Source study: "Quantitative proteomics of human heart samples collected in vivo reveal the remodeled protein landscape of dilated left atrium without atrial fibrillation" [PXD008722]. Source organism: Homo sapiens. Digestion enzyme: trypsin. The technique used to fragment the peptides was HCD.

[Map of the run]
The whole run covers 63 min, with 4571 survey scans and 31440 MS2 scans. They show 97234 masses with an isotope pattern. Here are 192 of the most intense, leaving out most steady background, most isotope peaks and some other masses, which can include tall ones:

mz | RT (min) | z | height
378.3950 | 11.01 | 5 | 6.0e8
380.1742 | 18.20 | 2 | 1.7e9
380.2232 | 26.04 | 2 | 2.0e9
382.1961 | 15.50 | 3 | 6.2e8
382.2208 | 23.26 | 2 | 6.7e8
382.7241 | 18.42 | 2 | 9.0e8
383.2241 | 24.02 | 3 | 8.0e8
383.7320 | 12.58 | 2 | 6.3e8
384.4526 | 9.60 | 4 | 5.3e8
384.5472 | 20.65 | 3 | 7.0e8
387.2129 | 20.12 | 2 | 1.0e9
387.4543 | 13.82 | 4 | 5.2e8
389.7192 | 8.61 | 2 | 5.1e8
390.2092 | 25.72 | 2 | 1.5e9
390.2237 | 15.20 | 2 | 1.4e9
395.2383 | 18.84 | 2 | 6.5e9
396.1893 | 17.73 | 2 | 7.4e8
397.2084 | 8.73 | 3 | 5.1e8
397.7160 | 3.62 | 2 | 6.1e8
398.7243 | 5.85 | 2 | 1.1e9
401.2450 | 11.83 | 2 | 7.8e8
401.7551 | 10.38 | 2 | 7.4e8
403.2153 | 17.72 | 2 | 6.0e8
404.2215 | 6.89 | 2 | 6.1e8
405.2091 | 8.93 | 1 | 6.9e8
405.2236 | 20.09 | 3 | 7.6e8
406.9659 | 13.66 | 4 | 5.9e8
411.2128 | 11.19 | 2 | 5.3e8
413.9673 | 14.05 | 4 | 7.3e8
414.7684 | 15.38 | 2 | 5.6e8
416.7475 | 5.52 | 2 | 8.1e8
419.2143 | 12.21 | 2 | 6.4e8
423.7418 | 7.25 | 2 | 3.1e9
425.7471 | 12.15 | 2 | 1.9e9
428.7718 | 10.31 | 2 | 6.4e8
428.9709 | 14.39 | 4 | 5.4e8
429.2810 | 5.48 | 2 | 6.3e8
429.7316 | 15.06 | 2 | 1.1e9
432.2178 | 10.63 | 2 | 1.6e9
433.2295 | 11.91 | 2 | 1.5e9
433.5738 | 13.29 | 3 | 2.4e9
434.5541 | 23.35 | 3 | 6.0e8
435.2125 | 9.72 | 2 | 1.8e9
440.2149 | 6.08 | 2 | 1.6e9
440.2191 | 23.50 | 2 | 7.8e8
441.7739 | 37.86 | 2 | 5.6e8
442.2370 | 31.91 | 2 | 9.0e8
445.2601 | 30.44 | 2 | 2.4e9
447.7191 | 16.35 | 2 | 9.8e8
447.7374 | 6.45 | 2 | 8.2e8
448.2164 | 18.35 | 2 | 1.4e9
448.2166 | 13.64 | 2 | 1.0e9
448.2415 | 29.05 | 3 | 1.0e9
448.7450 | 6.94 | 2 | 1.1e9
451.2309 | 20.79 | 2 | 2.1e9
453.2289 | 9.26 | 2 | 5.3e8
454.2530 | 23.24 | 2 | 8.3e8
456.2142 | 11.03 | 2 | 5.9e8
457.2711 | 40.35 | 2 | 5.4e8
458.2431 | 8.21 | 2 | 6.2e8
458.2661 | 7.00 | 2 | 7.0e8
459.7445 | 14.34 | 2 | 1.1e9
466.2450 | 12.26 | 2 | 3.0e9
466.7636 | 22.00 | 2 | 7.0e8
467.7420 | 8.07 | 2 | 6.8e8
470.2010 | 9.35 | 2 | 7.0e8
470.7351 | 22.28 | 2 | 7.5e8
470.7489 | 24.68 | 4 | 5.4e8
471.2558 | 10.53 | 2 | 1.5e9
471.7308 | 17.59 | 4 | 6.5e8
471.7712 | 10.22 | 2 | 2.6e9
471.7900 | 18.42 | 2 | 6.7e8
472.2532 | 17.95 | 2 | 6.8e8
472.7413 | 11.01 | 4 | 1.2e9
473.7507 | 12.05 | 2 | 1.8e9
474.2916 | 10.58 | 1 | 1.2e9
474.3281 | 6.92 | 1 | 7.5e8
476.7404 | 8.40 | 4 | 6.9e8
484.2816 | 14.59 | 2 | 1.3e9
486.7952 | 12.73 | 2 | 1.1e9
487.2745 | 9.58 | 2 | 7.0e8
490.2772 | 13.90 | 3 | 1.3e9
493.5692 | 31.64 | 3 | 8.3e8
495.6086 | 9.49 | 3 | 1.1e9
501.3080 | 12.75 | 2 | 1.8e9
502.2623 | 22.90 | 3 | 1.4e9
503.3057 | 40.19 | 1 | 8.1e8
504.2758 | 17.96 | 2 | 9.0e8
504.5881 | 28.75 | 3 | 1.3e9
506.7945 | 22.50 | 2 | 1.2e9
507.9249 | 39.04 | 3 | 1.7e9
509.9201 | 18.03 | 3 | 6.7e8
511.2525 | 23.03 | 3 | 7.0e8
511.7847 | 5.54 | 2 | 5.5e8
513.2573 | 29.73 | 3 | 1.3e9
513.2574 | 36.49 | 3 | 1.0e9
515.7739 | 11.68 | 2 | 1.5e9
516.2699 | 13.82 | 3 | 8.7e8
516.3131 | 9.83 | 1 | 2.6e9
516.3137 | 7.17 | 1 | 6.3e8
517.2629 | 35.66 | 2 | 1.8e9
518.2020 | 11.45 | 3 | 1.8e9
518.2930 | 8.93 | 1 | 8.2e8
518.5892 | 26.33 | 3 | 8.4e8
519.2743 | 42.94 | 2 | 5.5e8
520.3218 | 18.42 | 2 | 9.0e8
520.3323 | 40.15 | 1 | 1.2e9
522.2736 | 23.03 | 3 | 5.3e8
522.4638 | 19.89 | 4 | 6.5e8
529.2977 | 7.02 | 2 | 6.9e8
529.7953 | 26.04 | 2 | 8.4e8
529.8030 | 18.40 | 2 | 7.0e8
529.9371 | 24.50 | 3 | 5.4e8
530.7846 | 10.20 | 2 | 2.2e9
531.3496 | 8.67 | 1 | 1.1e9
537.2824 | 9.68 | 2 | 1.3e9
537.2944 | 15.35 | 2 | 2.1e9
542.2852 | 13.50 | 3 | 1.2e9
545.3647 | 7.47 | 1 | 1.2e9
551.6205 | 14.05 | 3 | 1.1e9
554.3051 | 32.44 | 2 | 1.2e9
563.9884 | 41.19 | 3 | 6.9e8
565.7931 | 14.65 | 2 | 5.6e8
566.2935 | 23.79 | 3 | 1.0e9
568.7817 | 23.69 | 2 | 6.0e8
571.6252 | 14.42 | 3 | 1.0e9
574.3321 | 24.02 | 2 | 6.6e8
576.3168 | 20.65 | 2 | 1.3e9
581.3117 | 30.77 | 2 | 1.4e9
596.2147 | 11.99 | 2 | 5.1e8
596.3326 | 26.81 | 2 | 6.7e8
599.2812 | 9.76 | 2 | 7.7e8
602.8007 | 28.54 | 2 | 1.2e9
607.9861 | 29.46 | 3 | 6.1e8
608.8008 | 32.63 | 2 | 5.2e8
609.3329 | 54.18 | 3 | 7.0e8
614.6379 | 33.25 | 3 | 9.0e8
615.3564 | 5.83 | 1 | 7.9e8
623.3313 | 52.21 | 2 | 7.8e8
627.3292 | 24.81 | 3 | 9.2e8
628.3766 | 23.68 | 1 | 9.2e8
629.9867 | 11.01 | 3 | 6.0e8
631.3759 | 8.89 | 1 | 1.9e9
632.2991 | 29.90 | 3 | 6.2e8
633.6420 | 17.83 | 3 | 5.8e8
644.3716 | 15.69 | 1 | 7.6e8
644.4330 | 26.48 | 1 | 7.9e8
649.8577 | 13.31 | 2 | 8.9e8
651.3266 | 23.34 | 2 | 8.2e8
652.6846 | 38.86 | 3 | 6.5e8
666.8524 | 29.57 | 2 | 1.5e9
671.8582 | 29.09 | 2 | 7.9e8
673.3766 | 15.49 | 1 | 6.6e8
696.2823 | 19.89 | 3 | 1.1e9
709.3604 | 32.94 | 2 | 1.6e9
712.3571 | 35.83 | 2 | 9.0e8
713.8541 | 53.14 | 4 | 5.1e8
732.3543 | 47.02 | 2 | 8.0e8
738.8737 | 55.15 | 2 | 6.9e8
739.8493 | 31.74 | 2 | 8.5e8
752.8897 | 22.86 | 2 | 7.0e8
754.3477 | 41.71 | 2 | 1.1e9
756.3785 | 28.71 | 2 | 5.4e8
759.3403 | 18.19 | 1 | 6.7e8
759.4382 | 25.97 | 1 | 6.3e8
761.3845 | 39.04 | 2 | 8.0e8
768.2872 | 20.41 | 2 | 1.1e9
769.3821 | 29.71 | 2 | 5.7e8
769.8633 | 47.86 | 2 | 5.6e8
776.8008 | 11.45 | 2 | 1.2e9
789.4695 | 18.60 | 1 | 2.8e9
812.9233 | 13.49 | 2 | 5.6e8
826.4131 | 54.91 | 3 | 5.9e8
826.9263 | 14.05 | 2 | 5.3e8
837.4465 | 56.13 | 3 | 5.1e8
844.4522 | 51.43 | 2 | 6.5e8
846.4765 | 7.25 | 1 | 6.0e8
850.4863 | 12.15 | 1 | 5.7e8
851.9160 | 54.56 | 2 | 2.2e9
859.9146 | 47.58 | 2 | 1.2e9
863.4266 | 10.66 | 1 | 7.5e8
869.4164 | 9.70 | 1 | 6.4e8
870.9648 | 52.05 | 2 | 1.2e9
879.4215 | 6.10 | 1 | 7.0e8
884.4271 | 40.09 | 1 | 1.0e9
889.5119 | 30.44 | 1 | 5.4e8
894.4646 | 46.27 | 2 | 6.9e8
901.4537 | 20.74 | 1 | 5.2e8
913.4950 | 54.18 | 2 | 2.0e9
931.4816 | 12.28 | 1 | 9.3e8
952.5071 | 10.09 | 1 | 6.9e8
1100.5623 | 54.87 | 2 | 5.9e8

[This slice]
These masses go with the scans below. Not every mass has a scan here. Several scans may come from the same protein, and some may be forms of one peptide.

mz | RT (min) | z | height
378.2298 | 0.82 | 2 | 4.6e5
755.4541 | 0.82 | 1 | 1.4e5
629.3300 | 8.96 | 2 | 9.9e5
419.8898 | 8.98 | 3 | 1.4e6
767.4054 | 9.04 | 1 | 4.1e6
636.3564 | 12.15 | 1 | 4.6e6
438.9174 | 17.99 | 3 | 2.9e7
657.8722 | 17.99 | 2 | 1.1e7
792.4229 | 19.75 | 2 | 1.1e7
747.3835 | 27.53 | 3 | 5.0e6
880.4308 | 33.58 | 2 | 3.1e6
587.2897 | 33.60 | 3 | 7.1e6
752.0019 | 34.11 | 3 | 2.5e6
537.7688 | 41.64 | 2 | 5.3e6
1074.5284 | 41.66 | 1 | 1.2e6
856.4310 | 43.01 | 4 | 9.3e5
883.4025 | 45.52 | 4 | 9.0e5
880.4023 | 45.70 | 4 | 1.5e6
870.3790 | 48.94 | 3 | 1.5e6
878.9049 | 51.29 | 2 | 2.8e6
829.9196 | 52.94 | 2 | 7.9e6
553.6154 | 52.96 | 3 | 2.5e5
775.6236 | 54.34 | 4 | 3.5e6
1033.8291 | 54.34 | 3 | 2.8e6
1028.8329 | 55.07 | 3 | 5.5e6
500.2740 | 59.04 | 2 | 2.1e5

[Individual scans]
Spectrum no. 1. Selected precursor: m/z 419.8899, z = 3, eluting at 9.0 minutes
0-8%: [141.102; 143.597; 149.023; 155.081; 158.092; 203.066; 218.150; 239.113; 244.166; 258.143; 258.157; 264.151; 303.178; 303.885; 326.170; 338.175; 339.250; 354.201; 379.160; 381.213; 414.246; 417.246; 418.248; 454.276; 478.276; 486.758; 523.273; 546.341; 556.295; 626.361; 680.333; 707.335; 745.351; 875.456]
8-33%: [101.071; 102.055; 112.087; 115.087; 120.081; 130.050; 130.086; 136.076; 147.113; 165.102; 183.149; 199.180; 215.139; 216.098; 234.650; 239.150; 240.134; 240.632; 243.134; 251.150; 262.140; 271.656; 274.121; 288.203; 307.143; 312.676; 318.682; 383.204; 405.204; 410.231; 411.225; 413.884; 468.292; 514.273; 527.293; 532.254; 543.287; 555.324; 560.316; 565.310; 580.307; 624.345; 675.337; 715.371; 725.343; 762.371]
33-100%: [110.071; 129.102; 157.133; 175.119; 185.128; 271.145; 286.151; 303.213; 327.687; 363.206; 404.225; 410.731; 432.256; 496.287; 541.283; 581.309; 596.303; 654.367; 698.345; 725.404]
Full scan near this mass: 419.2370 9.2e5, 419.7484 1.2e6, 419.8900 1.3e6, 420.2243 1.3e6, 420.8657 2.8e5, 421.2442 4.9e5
Matched peaks: y1+ 175.12, y2+ 303.21, y3+ 432.26, y4+ 560.32, y5+ 675.34, y5++ 338.18, y6+ 762.37, y7+ 875.46, y8++ 486.76, b1+ 130.05, b2+ 286.15, b3+ 383.20, b4+ 496.29, b6+ 698.35, y1-NH3+ 158.09, y2-NH3++ 143.60, y3-H2O+ 414.25, y4-NH3+ 543.29, y4-H2O++ 271.66, y6-NH3+ 745.35, y9-NH3++ 556.30, b4-H2O+ 478.28, b4-NH3++ 240.13, b5-H2O+ 565.31, b6-H2O+ 680.33, a1+ 102.06, a2+ 258.16, a4+ 468.29, parent-H2O+++ 413.88, int. RPLS 454.28, imm(Q) 101.07, imm(R-NH3) 112.09
Peptide call: [+42.0106]-SRPLSDQEKR (secure, 99%)
Protein: Glycogen phosphorylase, muscle form (PYGM, P11217)

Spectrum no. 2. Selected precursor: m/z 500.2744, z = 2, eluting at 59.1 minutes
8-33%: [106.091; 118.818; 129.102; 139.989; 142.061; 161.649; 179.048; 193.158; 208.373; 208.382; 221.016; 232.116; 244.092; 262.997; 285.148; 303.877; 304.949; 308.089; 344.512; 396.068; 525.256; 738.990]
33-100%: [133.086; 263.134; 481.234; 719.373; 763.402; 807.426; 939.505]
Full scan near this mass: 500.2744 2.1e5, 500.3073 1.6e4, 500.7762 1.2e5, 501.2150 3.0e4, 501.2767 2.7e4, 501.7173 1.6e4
Matched peaks: nothing assigned
Peptide call: unassigned

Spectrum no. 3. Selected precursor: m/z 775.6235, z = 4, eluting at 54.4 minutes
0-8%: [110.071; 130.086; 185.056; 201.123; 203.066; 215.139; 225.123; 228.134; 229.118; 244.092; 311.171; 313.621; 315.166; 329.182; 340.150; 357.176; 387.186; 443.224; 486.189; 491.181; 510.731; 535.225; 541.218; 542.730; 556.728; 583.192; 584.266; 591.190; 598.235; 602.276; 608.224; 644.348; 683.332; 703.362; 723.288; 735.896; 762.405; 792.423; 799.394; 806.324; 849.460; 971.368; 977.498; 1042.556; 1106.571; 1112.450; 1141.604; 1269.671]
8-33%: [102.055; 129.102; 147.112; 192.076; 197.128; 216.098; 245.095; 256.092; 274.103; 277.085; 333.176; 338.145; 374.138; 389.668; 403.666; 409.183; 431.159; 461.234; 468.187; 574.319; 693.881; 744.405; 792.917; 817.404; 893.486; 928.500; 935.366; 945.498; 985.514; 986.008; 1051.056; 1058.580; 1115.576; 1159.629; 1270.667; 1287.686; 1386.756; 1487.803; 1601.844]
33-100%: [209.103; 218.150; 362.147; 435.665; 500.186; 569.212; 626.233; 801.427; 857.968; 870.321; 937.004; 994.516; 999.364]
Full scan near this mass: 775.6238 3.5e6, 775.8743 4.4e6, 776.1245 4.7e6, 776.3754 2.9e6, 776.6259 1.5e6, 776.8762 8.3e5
Matched peaks: y1+ 147.11, y2+ 218.15, y3+ 333.18, y4+ 461.23, y5+ 574.32, y6+ 703.36, y7+ 817.40, y8+ 945.50, y9+ 1058.58, y10+ 1159.63, y11+ 1287.69, y11++ 644.35, y12+ 1386.76, y12++ 693.88, y13+ 1487.80, y13++ 744.41, y14+ 1601.84, y14++ 801.43, y15++ 857.97, y16++ 893.49, y17++ 937.00, y18++ 994.52, y19++ 1051.06, y20++ 1115.58, b2+ 209.10, b3+ 338.15, b4+ 409.18, b5+ 569.21, b6+ 626.23, b6++ 313.62, b7+ 723.29, b7++ 362.15, b8+ 870.32, b8++ 435.67, b9+ 999.36, b9++ 500.19, b10+ 1112.45, b10++ 556.73, y1-H2O+ 129.10, y1-NH3+ 130.09, y2-NH3+ 201.12, y3-H2O+ 315.17, y4-H2O+ 443.22, y7-H2O+ 799.39, y11-H2O+ 1269.67, y11-NH3+ 1270.67, y13-NH3++ 735.90, y14-H2O++ 792.42, y14-NH3++ 792.92, y15-NH3++ 849.46, y18-H2O++ 985.51, y18-NH3++ 986.01, y20-H2O++ 1106.57, b6-H2O+ 608.22, b8-CH4SO+ 806.32, b9-CH4SO+ 935.37, b9-H2O++ 491.18, a5+ 541.22, a6+ 598.24, a9+ 971.37, int. DS-H2O 185.06, int. TL-H2O 197.13, int. DS 203.07, int. TL 215.14, int. NT 216.10, int. LN 228.13, int. ID 229.12, int. NE 244.09, int. PM[+15.9949] 245.10, int. DSA-H2O 256.09, int. DSA 274.10, int. M[+15.9949]E 277.09, int. LNT-H2O 311.17, int. LNT 329.18, int. NEL 357.18, int. PM[+15.9949]E 374.14, int. IDSA 387.19, int. GPM[+15.9949]E 431.16, imm(E) 102.06, imm(H) 110.07
Peptide call: AHEAC[+57.0215]GPM[+15.9949]EIDSALNTVQTLKNELQDAK (secure, 99%)
Protein: Talin-2 (TLN2, Q9Y4G6)

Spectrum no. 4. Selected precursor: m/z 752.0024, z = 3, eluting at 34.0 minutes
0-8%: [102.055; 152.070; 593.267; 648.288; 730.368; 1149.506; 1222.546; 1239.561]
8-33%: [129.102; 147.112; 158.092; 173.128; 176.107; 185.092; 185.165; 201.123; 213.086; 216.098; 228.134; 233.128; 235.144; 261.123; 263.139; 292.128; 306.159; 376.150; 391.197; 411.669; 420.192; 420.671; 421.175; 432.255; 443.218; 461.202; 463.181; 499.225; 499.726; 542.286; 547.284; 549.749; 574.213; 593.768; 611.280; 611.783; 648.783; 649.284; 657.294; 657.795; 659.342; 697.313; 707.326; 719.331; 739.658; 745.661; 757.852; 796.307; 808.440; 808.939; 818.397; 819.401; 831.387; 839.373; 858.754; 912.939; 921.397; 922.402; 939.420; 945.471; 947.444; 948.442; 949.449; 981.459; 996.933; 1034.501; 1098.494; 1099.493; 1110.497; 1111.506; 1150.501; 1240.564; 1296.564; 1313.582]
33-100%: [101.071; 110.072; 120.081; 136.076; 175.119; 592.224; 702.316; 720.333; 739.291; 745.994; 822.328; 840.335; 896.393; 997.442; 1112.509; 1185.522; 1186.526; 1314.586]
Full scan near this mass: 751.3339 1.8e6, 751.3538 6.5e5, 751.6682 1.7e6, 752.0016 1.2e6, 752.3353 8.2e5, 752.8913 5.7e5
Matched peaks: y1+ 175.12, y2+ 306.16, y3+ 443.22, y4+ 542.29, y5+ 702.32, y6+ 839.37, y6++ 420.19, y7+ 896.39, y8+ 997.44, y8++ 499.23, y9+ 1098.49, y9++ 549.75, y10+ 1185.52, y10++ 593.27, y11+ 1313.58, y11++ 657.29, y1-NH3+ 158.09, y11-NH3+ 1296.56, y11-H2O++ 648.29, y11-NH3++ 648.78, parent-H2O+++ 745.99, imm(Q) 101.07, imm(H) 110.07, imm(F) 120.08, imm(Y) 136.08, y8++ M+1 499.73, y11-NH3++ M+1 649.28, y11++ M+1 657.80, y9+ M+1 1099.49, y10+ M+1 1186.53
Peptide call: RYGDGGSTFQSTTGHC[+57.0215]VHMR (secure, 99%)
Protein: Heterogeneous nuclear ribonucleoprotein H (HNRNPH1, P31943)

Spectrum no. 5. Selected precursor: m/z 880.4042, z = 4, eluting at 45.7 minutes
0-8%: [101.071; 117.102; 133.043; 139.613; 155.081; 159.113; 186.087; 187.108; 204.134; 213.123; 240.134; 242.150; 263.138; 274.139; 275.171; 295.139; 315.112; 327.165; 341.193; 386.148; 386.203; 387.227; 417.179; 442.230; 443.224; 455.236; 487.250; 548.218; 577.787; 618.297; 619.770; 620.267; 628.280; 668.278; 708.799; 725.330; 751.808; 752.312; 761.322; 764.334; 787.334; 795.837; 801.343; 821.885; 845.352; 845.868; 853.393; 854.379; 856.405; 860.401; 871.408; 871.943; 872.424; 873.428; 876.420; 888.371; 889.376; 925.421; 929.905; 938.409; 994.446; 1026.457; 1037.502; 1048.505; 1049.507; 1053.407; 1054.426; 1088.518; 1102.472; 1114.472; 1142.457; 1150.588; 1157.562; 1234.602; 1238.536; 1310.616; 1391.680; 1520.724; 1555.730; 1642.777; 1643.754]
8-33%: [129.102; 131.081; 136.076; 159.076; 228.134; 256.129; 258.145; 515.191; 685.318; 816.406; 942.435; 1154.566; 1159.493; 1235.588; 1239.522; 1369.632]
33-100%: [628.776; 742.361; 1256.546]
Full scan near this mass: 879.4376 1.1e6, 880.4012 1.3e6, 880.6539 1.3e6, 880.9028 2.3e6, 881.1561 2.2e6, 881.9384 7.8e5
Matched peaks: y2+ 204.13, y3+ 341.19, y4+ 455.24, y6+ 742.36, y7+ 871.41, y8+ 942.44, y9+ 1102.47, y10+ 1159.49, y11+ 1256.55, y11++ 628.78, y12+ 1369.63, y12++ 685.32, y14+ 1555.73, y15+ 1642.78, y15++ 821.89, b2+ 159.08, b3+ 258.15, b4+ 386.20, b5+ 443.22, b10+ 1037.50, b11+ 1150.59, b12+ 1310.62, b14++ 764.33, b15++ 845.87, y1-H2O+ 129.10, y2-NH3+ 187.11, y5-NH3+ 628.28, y6-NH3+ 725.33, y7-H2O+ 853.39, y7-NH3+ 854.38, y8-NH3+ 925.42, y10-NH3+ 1142.46, y11-H2O+ 1238.54, y11-NH3+ 1239.52, y11-H2O++ 619.77, y11-NH3++ 620.27, b3-H2O+ 240.13, b17-H2O++ 929.91, a2+ 131.08, int. GP 155.08, int. QG 186.09, int. VQ 228.13, int. SVS-H2O 256.13, int. SVS 274.14, int. PGC[+57.0215] 315.11, int. PGC[+57.0215]A 386.15, int. EPW[+3.9949] 417.18, int. PGC[+57.0215]AE 515.19, imm(Q) 101.07, imm(C(cam)) 133.04, imm(Y) 136.08
Peptide call: SAVQGPPERDLC[+57.0215]GC[+57.0215]YSVSSVLPGC[+57.0215]AEPW[+3.9949]NHGK (probable, 90%)
Protein: Immunoglobulin heavy constant alpha 1 (IGHA1, P01876)

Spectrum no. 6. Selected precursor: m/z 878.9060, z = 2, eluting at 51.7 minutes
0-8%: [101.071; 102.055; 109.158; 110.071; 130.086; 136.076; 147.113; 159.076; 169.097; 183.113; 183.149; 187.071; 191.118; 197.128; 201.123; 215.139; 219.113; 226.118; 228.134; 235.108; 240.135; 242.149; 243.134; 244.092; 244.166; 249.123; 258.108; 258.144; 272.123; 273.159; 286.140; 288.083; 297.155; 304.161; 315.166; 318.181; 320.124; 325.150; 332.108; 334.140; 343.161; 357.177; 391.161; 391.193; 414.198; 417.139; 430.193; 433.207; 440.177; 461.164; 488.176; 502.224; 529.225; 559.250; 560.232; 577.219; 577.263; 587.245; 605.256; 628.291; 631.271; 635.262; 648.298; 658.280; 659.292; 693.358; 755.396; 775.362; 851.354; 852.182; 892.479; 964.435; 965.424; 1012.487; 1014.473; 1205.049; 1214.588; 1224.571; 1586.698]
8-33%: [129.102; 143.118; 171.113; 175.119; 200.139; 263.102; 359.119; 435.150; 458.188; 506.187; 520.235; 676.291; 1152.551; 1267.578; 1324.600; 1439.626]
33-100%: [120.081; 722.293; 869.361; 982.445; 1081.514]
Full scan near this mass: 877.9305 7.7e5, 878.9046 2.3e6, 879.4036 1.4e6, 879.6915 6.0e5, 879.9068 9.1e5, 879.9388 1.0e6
Matched peaks: y1+ 175.12, y2+ 304.16, y3+ 391.19, y4+ 520.24, y5+ 635.26, y6+ 722.29, y7+ 869.36, y8+ 982.45, y9+ 1081.51, y10+ 1152.55, y11+ 1267.58, y12+ 1324.60, y13+ 1439.63, y14+ 1586.70, b2+ 171.11, b3+ 318.18, b4+ 433.21, b6+ 605.26, b7+ 676.29, b8+ 775.36, y4-H2O+ 502.22, y7-H2O+ 851.35, y8-H2O+ 964.44, y8-NH3+ 965.42, b6-H2O+ 587.25, b7-H2O+ 658.28, a2+ 143.12, a6+ 577.26, a7+ 648.30, int. DA-CO 159.08, int. DA 187.07, int. AF-CO 191.12, int. AF 219.11, int. FS 235.11, int. GDA 244.09, int. FD 263.10, int. DAV 286.14, int. DGD 288.08, int. FDG 320.12, int. SDE 332.11, int. AFD 334.14, int. GDAV 343.16, int. DGDA 359.12, int. AFDG 391.16, int. FDGD 435.15, imm(E) 102.06, imm(F) 120.08
Peptide call: VAFDGDAVLFSDESER (secure, 99%)
Protein: Cytosolic 5'-nucleotidase 1A (NT5C1A, Q9BXI3)

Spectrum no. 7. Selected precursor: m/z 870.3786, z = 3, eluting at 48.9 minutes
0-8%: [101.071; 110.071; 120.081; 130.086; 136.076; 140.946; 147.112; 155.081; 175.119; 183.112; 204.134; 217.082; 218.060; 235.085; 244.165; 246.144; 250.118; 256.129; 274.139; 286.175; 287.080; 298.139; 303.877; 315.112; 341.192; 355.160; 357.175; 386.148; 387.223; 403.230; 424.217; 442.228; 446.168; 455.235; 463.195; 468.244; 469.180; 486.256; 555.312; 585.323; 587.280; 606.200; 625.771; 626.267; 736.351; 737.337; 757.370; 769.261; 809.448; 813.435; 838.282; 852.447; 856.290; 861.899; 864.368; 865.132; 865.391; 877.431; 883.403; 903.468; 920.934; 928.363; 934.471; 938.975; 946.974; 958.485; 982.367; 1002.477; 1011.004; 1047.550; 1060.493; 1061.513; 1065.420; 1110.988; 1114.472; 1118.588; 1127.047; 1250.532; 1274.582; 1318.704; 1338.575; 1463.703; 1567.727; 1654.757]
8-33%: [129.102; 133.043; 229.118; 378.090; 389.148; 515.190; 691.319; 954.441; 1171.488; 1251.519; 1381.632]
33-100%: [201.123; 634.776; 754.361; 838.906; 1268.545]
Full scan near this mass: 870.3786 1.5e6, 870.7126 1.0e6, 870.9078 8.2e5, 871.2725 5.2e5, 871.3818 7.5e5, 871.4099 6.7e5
Compared with scan 5, the neutral mass is about 909.47 Da lighter. Shared peaks include scan 5's y2+, y3+ and y4+.
Matched peaks: y1+ 147.11, y2+ 204.13, y3+ 341.19, y4+ 455.24, y6+ 754.36, y7+ 883.40, y8+ 954.44, y9+ 1114.47, y10+ 1171.49, y11+ 1268.55, y11++ 634.78, y12+ 1381.63, y12++ 691.32, y14+ 1567.73, y15+ 1654.76, y17++ 920.93, y20++ 1110.99, b2+ 229.12, b3+ 389.15, b4+ 446.17, b5+ 606.20, b6+ 769.26, b7+ 856.29, y1-H2O+ 129.10, y1-NH3+ 130.09, y6-NH3+ 737.34, y7-H2O+ 865.39, y11-H2O+ 1250.53, y11-NH3+ 1251.52, y11-H2O++ 625.77, y11-NH3++ 626.27, b7-H2O+ 838.28, a2+ 201.12, parent-H2O+++ 864.37, int. PG 155.08, int. C[+57.0215]G 218.06, int. SVS-H2O 256.13, int. SVS 274.14, int. AEP 298.14, int. PGC[+57.0215] 315.11, int. C[+57.0215]GC[+57.0215] 378.09, int. PGC[+57.0215]A 386.15, int. SSVL 387.22, int. PGC[+57.0215]AE 515.19, imm(H) 110.07, imm(C(cam)) 133.04, imm(Y) 136.08
Peptide call: DLC[+57.0215]GC[+57.0215]YSVSSVLPGC[+57.0215]AEPW[+15.9949]NHGK (favoured, 65%); alternatively DLC[+57.0215]GC[+57.0215]YSVSSVLPGC[+57.0215]AEP[+15.9949]WNHGK (outside chance, 10%)
Protein: Immunoglobulin heavy constant alpha 1 (IGHA1, P01876), if the peptide is right

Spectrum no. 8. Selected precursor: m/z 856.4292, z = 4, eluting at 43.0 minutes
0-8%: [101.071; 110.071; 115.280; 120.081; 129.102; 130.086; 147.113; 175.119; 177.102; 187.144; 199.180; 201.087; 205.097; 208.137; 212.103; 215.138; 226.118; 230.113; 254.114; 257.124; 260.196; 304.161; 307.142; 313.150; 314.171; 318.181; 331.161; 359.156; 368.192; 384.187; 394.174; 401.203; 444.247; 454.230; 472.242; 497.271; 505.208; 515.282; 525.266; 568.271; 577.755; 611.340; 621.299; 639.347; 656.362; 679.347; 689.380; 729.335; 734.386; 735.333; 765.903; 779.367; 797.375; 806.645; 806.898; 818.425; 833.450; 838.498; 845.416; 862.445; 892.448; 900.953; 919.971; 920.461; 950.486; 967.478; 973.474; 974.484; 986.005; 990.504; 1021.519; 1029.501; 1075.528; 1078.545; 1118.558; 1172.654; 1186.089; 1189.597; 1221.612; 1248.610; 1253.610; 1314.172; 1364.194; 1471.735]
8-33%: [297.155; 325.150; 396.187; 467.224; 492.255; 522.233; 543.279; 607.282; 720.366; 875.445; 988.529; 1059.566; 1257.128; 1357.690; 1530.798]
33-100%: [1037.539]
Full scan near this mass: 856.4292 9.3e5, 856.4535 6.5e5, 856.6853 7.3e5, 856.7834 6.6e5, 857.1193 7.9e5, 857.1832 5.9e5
Matched peaks: y1+ 147.11, y2+ 307.14, y3+ 394.17, y4+ 522.23, y5+ 621.30, y6+ 734.39, y7+ 862.45, y8+ 990.50, y9+ 1118.56, y10+ 1189.60, y12+ 1357.69, y12++ 679.35, y13+ 1471.74, y16++ 900.95, y17++ 950.49, y18++ 986.01, y19++ 1021.52, y20++ 1078.55, y22++ 1186.09, y23++ 1221.61, y24++ 1257.13, y26++ 1364.19, b3+ 254.11, b4+ 325.15, b5+ 396.19, b6+ 467.22, b7+ 568.27, b9+ 797.38, y1-H2O+ 129.10, y1-NH3+ 130.09, y4-NH3+ 505.21, y7-NH3+ 845.42, y8-NH3+ 973.47, y24-NH3++ 1248.61, b9-H2O+ 779.37, b10-H2O+ 892.45, a3+ 226.12, a4+ 297.16, a5+ 368.19, int. AAS-H2O 212.10, int. AAS 230.11, int. NAA 257.12, int. TQT-H2O 313.15, int. TQT 331.16, int. TQTI 444.25, imm(Q) 101.07, y8-NH3+ M+1 974.48
Peptide call: [-17.0265]-QAAAAATQTIAASQNAAVSNKNPAAQQQLVQSC[+57.0215]K (secure, 99%)
Protein: Talin-2 (TLN2, Q9Y4G6)

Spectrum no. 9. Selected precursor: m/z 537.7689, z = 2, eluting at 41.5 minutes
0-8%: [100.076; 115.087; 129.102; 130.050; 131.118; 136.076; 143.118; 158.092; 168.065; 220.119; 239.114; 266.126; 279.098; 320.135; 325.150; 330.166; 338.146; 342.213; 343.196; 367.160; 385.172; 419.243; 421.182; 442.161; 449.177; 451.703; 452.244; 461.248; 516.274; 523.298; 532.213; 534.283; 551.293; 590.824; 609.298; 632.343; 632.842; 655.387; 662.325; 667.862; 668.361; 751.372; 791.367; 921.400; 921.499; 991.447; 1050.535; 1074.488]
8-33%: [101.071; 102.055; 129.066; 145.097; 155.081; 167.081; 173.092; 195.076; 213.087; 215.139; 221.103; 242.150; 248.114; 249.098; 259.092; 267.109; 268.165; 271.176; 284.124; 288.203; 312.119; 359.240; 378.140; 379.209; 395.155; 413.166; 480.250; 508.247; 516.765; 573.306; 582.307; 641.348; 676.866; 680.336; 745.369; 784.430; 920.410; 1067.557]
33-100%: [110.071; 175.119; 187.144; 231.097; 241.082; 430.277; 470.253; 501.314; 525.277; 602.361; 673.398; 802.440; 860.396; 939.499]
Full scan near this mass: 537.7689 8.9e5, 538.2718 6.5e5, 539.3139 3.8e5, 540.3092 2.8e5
Matched peaks: y1+ 175.12, y2+ 288.20, y3+ 419.24, y4+ 582.31, y5+ 745.37, y6+ 860.40, b2+ 215.14, b3+ 330.17, y1-NH3+ 158.09, y2-NH3+ 271.18, a2+ 187.14, imm(Y) 136.08
Peptide call: TLDYYMLR (secure, 99%)
Protein: Talin-2 (TLN2, Q9Y4G6)

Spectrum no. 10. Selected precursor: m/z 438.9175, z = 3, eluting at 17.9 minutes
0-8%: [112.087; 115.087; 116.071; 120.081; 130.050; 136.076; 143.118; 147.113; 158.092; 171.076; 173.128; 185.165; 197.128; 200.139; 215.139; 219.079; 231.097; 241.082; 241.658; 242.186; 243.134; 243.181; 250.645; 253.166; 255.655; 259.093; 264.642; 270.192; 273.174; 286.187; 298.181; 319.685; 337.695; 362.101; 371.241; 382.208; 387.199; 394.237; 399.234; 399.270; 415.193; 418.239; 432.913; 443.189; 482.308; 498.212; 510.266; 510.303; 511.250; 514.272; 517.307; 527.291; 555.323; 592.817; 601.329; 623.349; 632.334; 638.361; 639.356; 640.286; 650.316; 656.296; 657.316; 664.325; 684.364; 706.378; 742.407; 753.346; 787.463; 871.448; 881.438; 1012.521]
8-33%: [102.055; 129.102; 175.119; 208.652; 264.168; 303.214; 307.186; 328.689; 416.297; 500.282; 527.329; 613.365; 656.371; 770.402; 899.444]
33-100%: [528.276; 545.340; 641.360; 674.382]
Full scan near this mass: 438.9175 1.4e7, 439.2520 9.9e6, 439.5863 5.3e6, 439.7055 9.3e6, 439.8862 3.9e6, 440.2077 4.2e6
Matched peaks: y1+ 175.12, y2+ 303.21, y3+ 416.30, y3++ 208.65, y4+ 545.34, y4++ 273.17, y5+ 674.38, y5++ 337.70, y6+ 787.46, y6++ 394.24, y9++ 601.33, b2+ 270.19, b3+ 399.23, b4+ 528.28, b4++ 264.64, b5+ 641.36, b6+ 770.40, b7+ 899.44, b8+ 1012.52, y1-NH3+ 158.09, y2-NH3+ 286.19, y3-NH3+ 399.27, y3-NH3++ 200.14, y4-H2O+ 527.33, y4-H2O++ 264.17, y5-H2O+ 656.37, y5-H2O++ 328.69, y8-H2O++ 514.27, y9-NH3++ 592.82, b2-NH3+ 253.17, b3-NH3+ 382.21, b4-H2O+ 510.27, b4-NH3+ 511.25, b5-H2O+ 623.35, b7-H2O+ 881.44, a3+ 371.24, a4+ 500.28, a5+ 613.37, a6+ 742.41, a7+ 871.45, parent-H2O+++ 432.91, int. EI-CO 215.14, int. EE-CO 231.10, int. EE-H2O 241.08, int. LK 242.19, int. EI 243.13, int. EE 259.09, int. REE 415.19, imm(E) 102.06, imm(R-NH3) 112.09
Peptide call: LREEIEELKR (secure, 99%)
Protein: General vesicular transport factor p115 (USO1, O60763)
Further peaks fit a co-eluting peptide: DMDVVSGR/2 at m/z 439.71, with b3+ 362.10, y4+ 418.24, y5+ 517.31, y6+ 632.33

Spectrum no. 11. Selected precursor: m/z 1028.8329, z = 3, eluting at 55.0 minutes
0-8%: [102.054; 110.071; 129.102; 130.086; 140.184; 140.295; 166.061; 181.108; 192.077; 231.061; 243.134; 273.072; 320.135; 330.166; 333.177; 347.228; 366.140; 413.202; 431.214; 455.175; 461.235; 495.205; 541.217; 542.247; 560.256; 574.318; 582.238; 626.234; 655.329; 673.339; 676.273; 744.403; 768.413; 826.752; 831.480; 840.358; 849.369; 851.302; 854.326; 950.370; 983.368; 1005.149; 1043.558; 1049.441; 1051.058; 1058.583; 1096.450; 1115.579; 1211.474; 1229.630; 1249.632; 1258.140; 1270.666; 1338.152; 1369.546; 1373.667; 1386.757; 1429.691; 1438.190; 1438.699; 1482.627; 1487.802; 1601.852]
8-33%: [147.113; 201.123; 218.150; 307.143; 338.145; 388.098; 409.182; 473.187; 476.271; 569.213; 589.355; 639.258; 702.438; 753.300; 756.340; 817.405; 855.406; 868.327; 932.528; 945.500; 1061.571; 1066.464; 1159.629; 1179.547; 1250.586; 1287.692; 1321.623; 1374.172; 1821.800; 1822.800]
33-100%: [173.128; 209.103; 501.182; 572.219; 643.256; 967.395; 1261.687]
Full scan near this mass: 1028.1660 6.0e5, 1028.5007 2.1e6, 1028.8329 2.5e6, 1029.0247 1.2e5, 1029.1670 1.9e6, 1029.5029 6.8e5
Matched peaks: y1+ 147.11, y2+ 218.15, y3+ 333.18, y4+ 461.24, y5+ 574.32, y7+ 817.41, y8+ 945.50, y9+ 1058.58, y10+ 1159.63, y11+ 1287.69, y12+ 1386.76, y13+ 1487.80, y13++ 744.40, y14+ 1601.85, y19++ 1051.06, y20++ 1115.58, y22++ 1229.63, y23++ 1258.14, y24++ 1338.15, y25++ 1373.67, y26++ 1438.19, b2+ 209.10, b3+ 338.15, b4+ 409.18, b5+ 569.21, b6+ 626.23, b8+ 854.33, b9+ 983.37, b10+ 1096.45, b11+ 1211.47, b13+ 1369.55, b14+ 1482.63, b16++ 849.37, y1-H2O+ 129.10, y1-NH3+ 130.09, y2-NH3+ 201.12, y11-NH3+ 1270.67, y23-NH3++ 1249.63, y26-NH3++ 1429.69, b3-H2O+ 320.14, b13-H2O++ 676.27, b16-H2O++ 840.36, a2+ 181.11, a5+ 541.22, imm(E) 102.05, imm(H) 110.07, y25++ M+1 1374.17, y26++ M+1 1438.70
Peptide call: AHEAC[+57.0215]GPMEIDSALNTVQTLKNELQDAK isolated at M+1 (secure, 99%)
Protein: Talin-2 (TLN2, Q9Y4G6)

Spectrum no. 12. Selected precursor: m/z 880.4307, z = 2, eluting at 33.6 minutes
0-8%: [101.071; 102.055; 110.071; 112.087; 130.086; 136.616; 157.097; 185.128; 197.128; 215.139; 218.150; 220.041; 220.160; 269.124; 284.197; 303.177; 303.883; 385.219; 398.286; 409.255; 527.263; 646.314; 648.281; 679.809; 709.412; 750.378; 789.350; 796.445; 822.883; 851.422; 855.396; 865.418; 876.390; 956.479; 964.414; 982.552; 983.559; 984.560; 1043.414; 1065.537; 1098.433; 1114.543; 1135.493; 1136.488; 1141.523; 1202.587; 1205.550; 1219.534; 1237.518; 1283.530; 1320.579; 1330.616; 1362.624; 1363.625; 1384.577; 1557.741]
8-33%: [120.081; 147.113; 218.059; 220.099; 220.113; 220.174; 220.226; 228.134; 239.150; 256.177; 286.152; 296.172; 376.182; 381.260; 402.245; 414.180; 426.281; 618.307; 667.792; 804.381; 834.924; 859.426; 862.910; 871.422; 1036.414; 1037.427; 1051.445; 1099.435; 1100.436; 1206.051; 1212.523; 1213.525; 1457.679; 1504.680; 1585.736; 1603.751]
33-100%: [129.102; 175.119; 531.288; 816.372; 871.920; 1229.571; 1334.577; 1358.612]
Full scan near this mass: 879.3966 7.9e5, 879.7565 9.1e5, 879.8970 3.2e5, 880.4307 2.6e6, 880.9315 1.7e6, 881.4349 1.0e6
Matched peaks: y1+ 175.12, y2+ 303.18, y3+ 402.25, y4+ 531.29, y5+ 646.31, y7+ 804.38, y8+ 964.41, y9+ 1051.45, y10+ 1237.52, y11+ 1334.58, y11++ 667.79, y13+ 1504.68, b2+ 256.18, b4+ 426.28, b6+ 709.41, b7+ 796.45, b8+ 956.48, b10+ 1114.54, b11+ 1229.57, b12+ 1358.61, b12++ 679.81, b13+ 1457.68, b14+ 1585.74, y2-NH3+ 286.15, y3-NH3+ 385.22, b2-NH3+ 239.15, b3-NH3+ 296.17, b4-NH3+ 409.26, a4+ 398.29, a12+ 1330.62, a14+ 1557.74, parent-H2O++ 871.42, parent-NH3++ 871.92, int. VQ 228.13, imm(Q) 101.07, imm(E) 102.06, imm(R-NH3) 112.09
Peptide call: VRGLPWSC[+57.0215]SADEVQR (secure, 99%)
Protein: Heterogeneous nuclear ribonucleoprotein H (HNRNPH1, P31943)

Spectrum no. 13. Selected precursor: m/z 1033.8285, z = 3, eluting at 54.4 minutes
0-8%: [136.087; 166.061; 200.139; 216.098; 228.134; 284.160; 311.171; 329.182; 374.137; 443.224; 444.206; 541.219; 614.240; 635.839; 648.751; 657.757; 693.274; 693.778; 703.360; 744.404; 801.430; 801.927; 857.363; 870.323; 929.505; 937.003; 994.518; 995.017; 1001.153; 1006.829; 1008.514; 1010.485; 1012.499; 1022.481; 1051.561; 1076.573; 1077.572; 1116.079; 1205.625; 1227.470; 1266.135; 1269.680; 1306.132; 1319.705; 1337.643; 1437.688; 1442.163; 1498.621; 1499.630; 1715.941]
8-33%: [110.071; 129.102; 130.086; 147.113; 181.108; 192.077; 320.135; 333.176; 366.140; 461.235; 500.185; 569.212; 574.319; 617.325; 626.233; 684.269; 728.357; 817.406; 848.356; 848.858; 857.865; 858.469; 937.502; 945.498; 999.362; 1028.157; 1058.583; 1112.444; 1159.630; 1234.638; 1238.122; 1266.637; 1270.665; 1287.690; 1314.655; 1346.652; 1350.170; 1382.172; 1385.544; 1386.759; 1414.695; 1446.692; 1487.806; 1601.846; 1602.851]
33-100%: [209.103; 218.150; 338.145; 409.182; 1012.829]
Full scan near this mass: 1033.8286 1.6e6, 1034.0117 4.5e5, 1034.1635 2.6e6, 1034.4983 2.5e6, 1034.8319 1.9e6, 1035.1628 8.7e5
The same neutral mass as scan 3, at another charge and at about the same time. The peaks in common include scan 3's y11+, y12+, y13+, y13++, y14+, y14++, y17++ and y18++.
Matched peaks: y1+ 147.11, y2+ 218.15, y3+ 333.18, y4+ 461.24, y5+ 574.32, y6+ 703.36, y7+ 817.41, y8+ 945.50, y9+ 1058.58, y10+ 1159.63, y11+ 1287.69, y12+ 1386.76, y13+ 1487.81, y13++ 744.40, y14+ 1601.85, y14++ 801.43, y17++ 937.00, y18++ 994.52, y23++ 1266.14, b2+ 209.10, b3+ 338.15, b4+ 409.18, b5+ 569.21, b6+ 626.23, b8+ 870.32, b9+ 999.36, b9++ 500.19, b10+ 1112.44, b11+ 1227.47, b11++ 614.24, b12++ 657.76, b13+ 1385.54, b13++ 693.27, b14+ 1498.62, b16++ 857.36, y1-H2O+ 129.10, y1-NH3+ 130.09, y2-H2O+ 200.14, y4-H2O+ 443.22, y4-NH3+ 444.21, y11-H2O+ 1269.68, y11-NH3+ 1270.67, y11-NH3++ 635.84, y24-NH3++ 1337.64, y26-NH3++ 1437.69, b3-H2O+ 320.14, b12-H2O++ 648.75, b13-H2O++ 684.27, b16-H2O++ 848.36, a2+ 181.11, a5+ 541.22, parent-CH4SO+++ 1012.50, parent-NH3+++ 1028.16, int. NT 216.10, int. LN 228.13, int. LNT-H2O 311.17, int. LNT 329.18, int. PM[+15.9949]E 374.14, imm(H) 110.07, b13++ M+1 693.78, y14++ M+1 801.93, b16-H2O++ M+1 848.86, b16++ M+1 857.87, y17++ M+1 937.50, y18++ M+1 995.02, b14+ M+1 1499.63, y14+ M+1 1602.85
Peptide call: AHEAC[+57.0215]GPM[+15.9949]EIDSALNTVQTLKNELQDAK (secure, 99%)
Protein: Talin-2 (TLN2, Q9Y4G6)
Further peaks fit a co-eluting peptide: VTTMDAELEFAIQPNTTGK/2 at m/z 1033.51, with y6+ 617.33, y8+ 858.47, y9+ 929.51, y10+ 1076.57

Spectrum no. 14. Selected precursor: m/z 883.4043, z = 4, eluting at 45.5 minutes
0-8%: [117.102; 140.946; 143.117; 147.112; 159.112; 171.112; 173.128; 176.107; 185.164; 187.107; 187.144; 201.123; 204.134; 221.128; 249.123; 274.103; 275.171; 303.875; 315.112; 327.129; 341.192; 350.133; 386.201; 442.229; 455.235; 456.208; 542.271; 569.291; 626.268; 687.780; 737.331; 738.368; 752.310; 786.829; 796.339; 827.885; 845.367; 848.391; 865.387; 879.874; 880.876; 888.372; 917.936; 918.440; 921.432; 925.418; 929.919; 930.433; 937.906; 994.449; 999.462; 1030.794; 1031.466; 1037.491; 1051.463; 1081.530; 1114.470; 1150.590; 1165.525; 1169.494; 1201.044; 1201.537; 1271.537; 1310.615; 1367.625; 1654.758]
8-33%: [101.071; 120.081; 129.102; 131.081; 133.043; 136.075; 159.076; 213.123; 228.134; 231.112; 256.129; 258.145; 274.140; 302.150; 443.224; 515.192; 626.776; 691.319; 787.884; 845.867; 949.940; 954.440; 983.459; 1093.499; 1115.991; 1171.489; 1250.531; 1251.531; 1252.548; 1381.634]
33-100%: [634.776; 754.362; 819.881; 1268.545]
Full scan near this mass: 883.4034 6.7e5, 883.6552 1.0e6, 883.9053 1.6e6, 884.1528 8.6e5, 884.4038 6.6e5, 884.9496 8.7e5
Compared with scan 5, this peptide measures about 12.00 Da heavier. Recurring here: that scan's b5+, b10+, b11+, b12+, b15++, y2+, y3+ and y4+. Moved by the same mass: that scan's y6+ to 754.36, y8+ to 954.44, y9+ to 1114.47, y10+ to 1171.49, y11+ to 1268.55.
Matched peaks: y1+ 147.11, y2+ 204.13, y3+ 341.19, y4+ 455.24, y6+ 754.36, y8+ 954.44, y9+ 1114.47, y10+ 1171.49, y11+ 1268.55, y11++ 634.78, y12+ 1381.63, y12++ 691.32, y15+ 1654.76, y15++ 827.89, b2+ 159.08, b3+ 258.15, b4+ 386.20, b5+ 443.22, b10+ 1037.49, b11+ 1150.59, b12+ 1310.62, b13+ 1367.63, b15++ 845.87, y1-H2O+ 129.10, y2-NH3+ 187.11, y6-NH3+ 737.33, y7-H2O+ 865.39, y11-H2O+ 1250.53, y11-NH3++ 626.27, b16-NH3++ 880.88, b17-H2O++ 929.92, a2+ 131.08, int. AV-CO 143.12, int. AV 171.11, int. VQ 228.13, int. SVS-H2O 256.13, int. SVS 274.14, int. PGC[+57.0215] 315.11, int. PGC[+57.0215]AE 515.19, imm(Q) 101.07, imm(C(cam)) 133.04, imm(Y) 136.08, y11-H2O+ M+1 1251.53
Peptide call: SAVQGPPERDLC[+57.0215]GC[+57.0215]YSVSSVLPGC[+57.0215]AEPW[+15.9949]NHGK (favoured, 65%); alternatively SAVQGPPERDLC[+57.0215]GC[+57.0215]YSVSSVLPGC[+57.0215]AEP[+15.9949]WNHGK (outside chance, 10%)
Protein: Immunoglobulin heavy constant alpha 1 (IGHA1, P01876), if the peptide is right

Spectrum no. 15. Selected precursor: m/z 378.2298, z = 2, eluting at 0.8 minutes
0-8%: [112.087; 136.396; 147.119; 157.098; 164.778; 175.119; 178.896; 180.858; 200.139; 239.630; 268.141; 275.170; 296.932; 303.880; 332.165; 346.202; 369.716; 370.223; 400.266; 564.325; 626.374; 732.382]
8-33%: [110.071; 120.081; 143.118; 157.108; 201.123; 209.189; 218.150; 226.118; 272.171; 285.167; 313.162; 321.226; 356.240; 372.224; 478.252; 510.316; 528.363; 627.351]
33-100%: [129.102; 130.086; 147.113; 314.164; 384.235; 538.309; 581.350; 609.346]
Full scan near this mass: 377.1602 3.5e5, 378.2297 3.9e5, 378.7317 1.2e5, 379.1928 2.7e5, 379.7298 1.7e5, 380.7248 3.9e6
Matched peaks: y1+ 147.11, y2+ 218.15, y3+ 275.17, y4+ 372.22, b2+ 285.17, b3+ 384.24, b5+ 538.31, b6+ 609.35, y1-H2O+ 129.10, y1-NH3+ 130.09, y2-H2O+ 200.14, y2-NH3+ 201.12, b2-NH3+ 268.14, a3+ 356.24, a5+ 510.32, a6+ 581.35, parent-NH3++ 369.72, int. PGA 226.12, imm(R-NH3) 112.09
Peptide call: RQVPGAK (secure, 99%)
Protein: Sterol carrier protein 2 (SCP2, P22307)

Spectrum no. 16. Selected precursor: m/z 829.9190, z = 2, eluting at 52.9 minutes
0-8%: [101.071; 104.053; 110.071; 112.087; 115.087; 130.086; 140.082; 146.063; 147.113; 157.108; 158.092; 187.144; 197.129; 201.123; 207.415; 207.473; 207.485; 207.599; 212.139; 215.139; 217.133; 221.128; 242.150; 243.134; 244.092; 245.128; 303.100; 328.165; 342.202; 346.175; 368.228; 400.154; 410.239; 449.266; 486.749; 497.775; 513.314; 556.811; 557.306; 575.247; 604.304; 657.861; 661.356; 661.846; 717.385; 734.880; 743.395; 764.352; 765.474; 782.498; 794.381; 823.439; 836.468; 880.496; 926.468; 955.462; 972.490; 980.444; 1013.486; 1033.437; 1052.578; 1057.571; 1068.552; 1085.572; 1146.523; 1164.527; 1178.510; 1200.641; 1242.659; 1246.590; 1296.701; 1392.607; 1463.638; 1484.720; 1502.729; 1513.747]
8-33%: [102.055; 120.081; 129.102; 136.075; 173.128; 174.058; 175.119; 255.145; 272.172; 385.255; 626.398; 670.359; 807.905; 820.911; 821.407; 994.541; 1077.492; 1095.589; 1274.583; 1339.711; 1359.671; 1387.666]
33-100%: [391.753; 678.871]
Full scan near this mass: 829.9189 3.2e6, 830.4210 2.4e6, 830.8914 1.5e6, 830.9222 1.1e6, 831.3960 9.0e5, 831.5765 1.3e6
Matched peaks: y1+ 175.12, y2+ 272.17, y3+ 385.26, y4+ 513.31, y5+ 626.40, y6+ 782.50, y6++ 391.75, y7++ 449.27, y9++ 556.81, y11++ 678.87, y12++ 743.40, b1+ 174.06, b2+ 303.10, b3+ 400.15, b8+ 1033.44, b9+ 1146.52, b10+ 1274.58, b11+ 1387.67, b12+ 1484.72, y1-H2O+ 157.11, y1-NH3+ 158.09, y2-NH3+ 255.15, y3-NH3+ 368.23, y6-NH3+ 765.47, y7-NH3+ 880.50, y8-NH3+ 994.54, y8-NH3++ 497.78, y9-NH3+ 1095.59, y10-NH3+ 1242.66, y11-NH3+ 1339.71, y11-NH3++ 670.36, y12-NH3++ 734.88, a1+ 146.06, a10+ 1246.59, a11+ 1359.67, parent-H2O++ 820.91, parent-NH3++ 821.41, int. PF-CO 217.13, int. LQ 242.15, int. PF 245.13, int. PFT-H2O 328.17, int. PFT 346.18, int. PFTND 575.25, imm(Q) 101.07, imm(E) 102.06, imm(M) 104.05, imm(R-NH3) 112.09, imm(F) 120.08
Peptide call: [+42.0106]-MEPFTNDRLQLPR (secure, 99%)
Protein: Leucyl-cystinyl aminopeptidase (LNPEP, Q9UIQ6)

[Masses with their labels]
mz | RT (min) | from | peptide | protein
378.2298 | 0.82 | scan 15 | RQVPGAK | SCP2
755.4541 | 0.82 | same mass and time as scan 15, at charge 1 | RQVPGAK | SCP2
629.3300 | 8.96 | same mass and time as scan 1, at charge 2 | [+42.0106]-SRPLSDQEKR | PYGM
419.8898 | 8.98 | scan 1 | [+42.0106]-SRPLSDQEKR | PYGM
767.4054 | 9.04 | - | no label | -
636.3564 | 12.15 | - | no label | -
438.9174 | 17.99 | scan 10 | LREEIEELKR | USO1
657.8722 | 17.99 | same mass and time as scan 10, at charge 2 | LREEIEELKR | USO1
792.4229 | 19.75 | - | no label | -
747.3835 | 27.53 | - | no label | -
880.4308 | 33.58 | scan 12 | VRGLPWSC[+57.0215]SADEVQR | HNRNPH1
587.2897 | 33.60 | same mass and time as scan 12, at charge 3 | VRGLPWSC[+57.0215]SADEVQR | HNRNPH1
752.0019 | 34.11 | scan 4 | RYGDGGSTFQSTTGHC[+57.0215]VHMR | HNRNPH1
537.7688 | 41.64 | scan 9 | TLDYYMLR | TLN2
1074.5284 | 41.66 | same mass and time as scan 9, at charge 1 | TLDYYMLR | TLN2
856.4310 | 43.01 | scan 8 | [-17.0265]-QAAAAATQTIAASQNAAVSNKNPAAQQQLVQSC[+57.0215]K | TLN2
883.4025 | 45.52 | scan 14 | SAVQGPPERDLC[+57.0215]GC[+57.0215]YSVSSVLPGC[+57.0215]AEPW[+15.9949]NHGK (uncertain) | IGHA1, if the peptide is right
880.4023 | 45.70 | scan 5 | SAVQGPPERDLC[+57.0215]GC[+57.0215]YSVSSVLPGC[+57.0215]AEPW[+3.9949]NHGK | IGHA1
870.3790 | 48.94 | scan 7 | DLC[+57.0215]GC[+57.0215]YSVSSVLPGC[+57.0215]AEPW[+15.9949]NHGK (uncertain) | IGHA1, if the peptide is right
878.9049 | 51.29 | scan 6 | VAFDGDAVLFSDESER | NT5C1A
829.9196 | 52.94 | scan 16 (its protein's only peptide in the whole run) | [+42.0106]-MEPFTNDRLQLPR | LNPEP (rests on one peptide)
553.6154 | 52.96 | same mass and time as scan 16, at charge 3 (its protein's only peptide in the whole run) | [+42.0106]-MEPFTNDRLQLPR | LNPEP (rests on one peptide)
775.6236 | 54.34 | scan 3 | AHEAC[+57.0215]GPM[+15.9949]EIDSALNTVQTLKNELQDAK | TLN2
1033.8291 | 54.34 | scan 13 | AHEAC[+57.0215]GPM[+15.9949]EIDSALNTVQTLKNELQDAK | TLN2
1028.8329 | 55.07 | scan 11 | AHEAC[+57.0215]GPMEIDSALNTVQTLKNELQDAK isolated at M+1 | TLN2
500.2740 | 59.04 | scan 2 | no label | -

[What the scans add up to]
- Scans 3, 8, 9, 11 and 13: 3 peptides of Talin-2 (TLN2, Q9Y4G6). These scans cover residues 69-76, 926-959 and 1043-1070 of its 2542 residues.
- Scans 4 and 12: 2 peptides of Heterogeneous nuclear ribonucleoprotein H (HNRNPH1, P31943). These scans cover residues 15-29 and 275-294 of its 449 residues.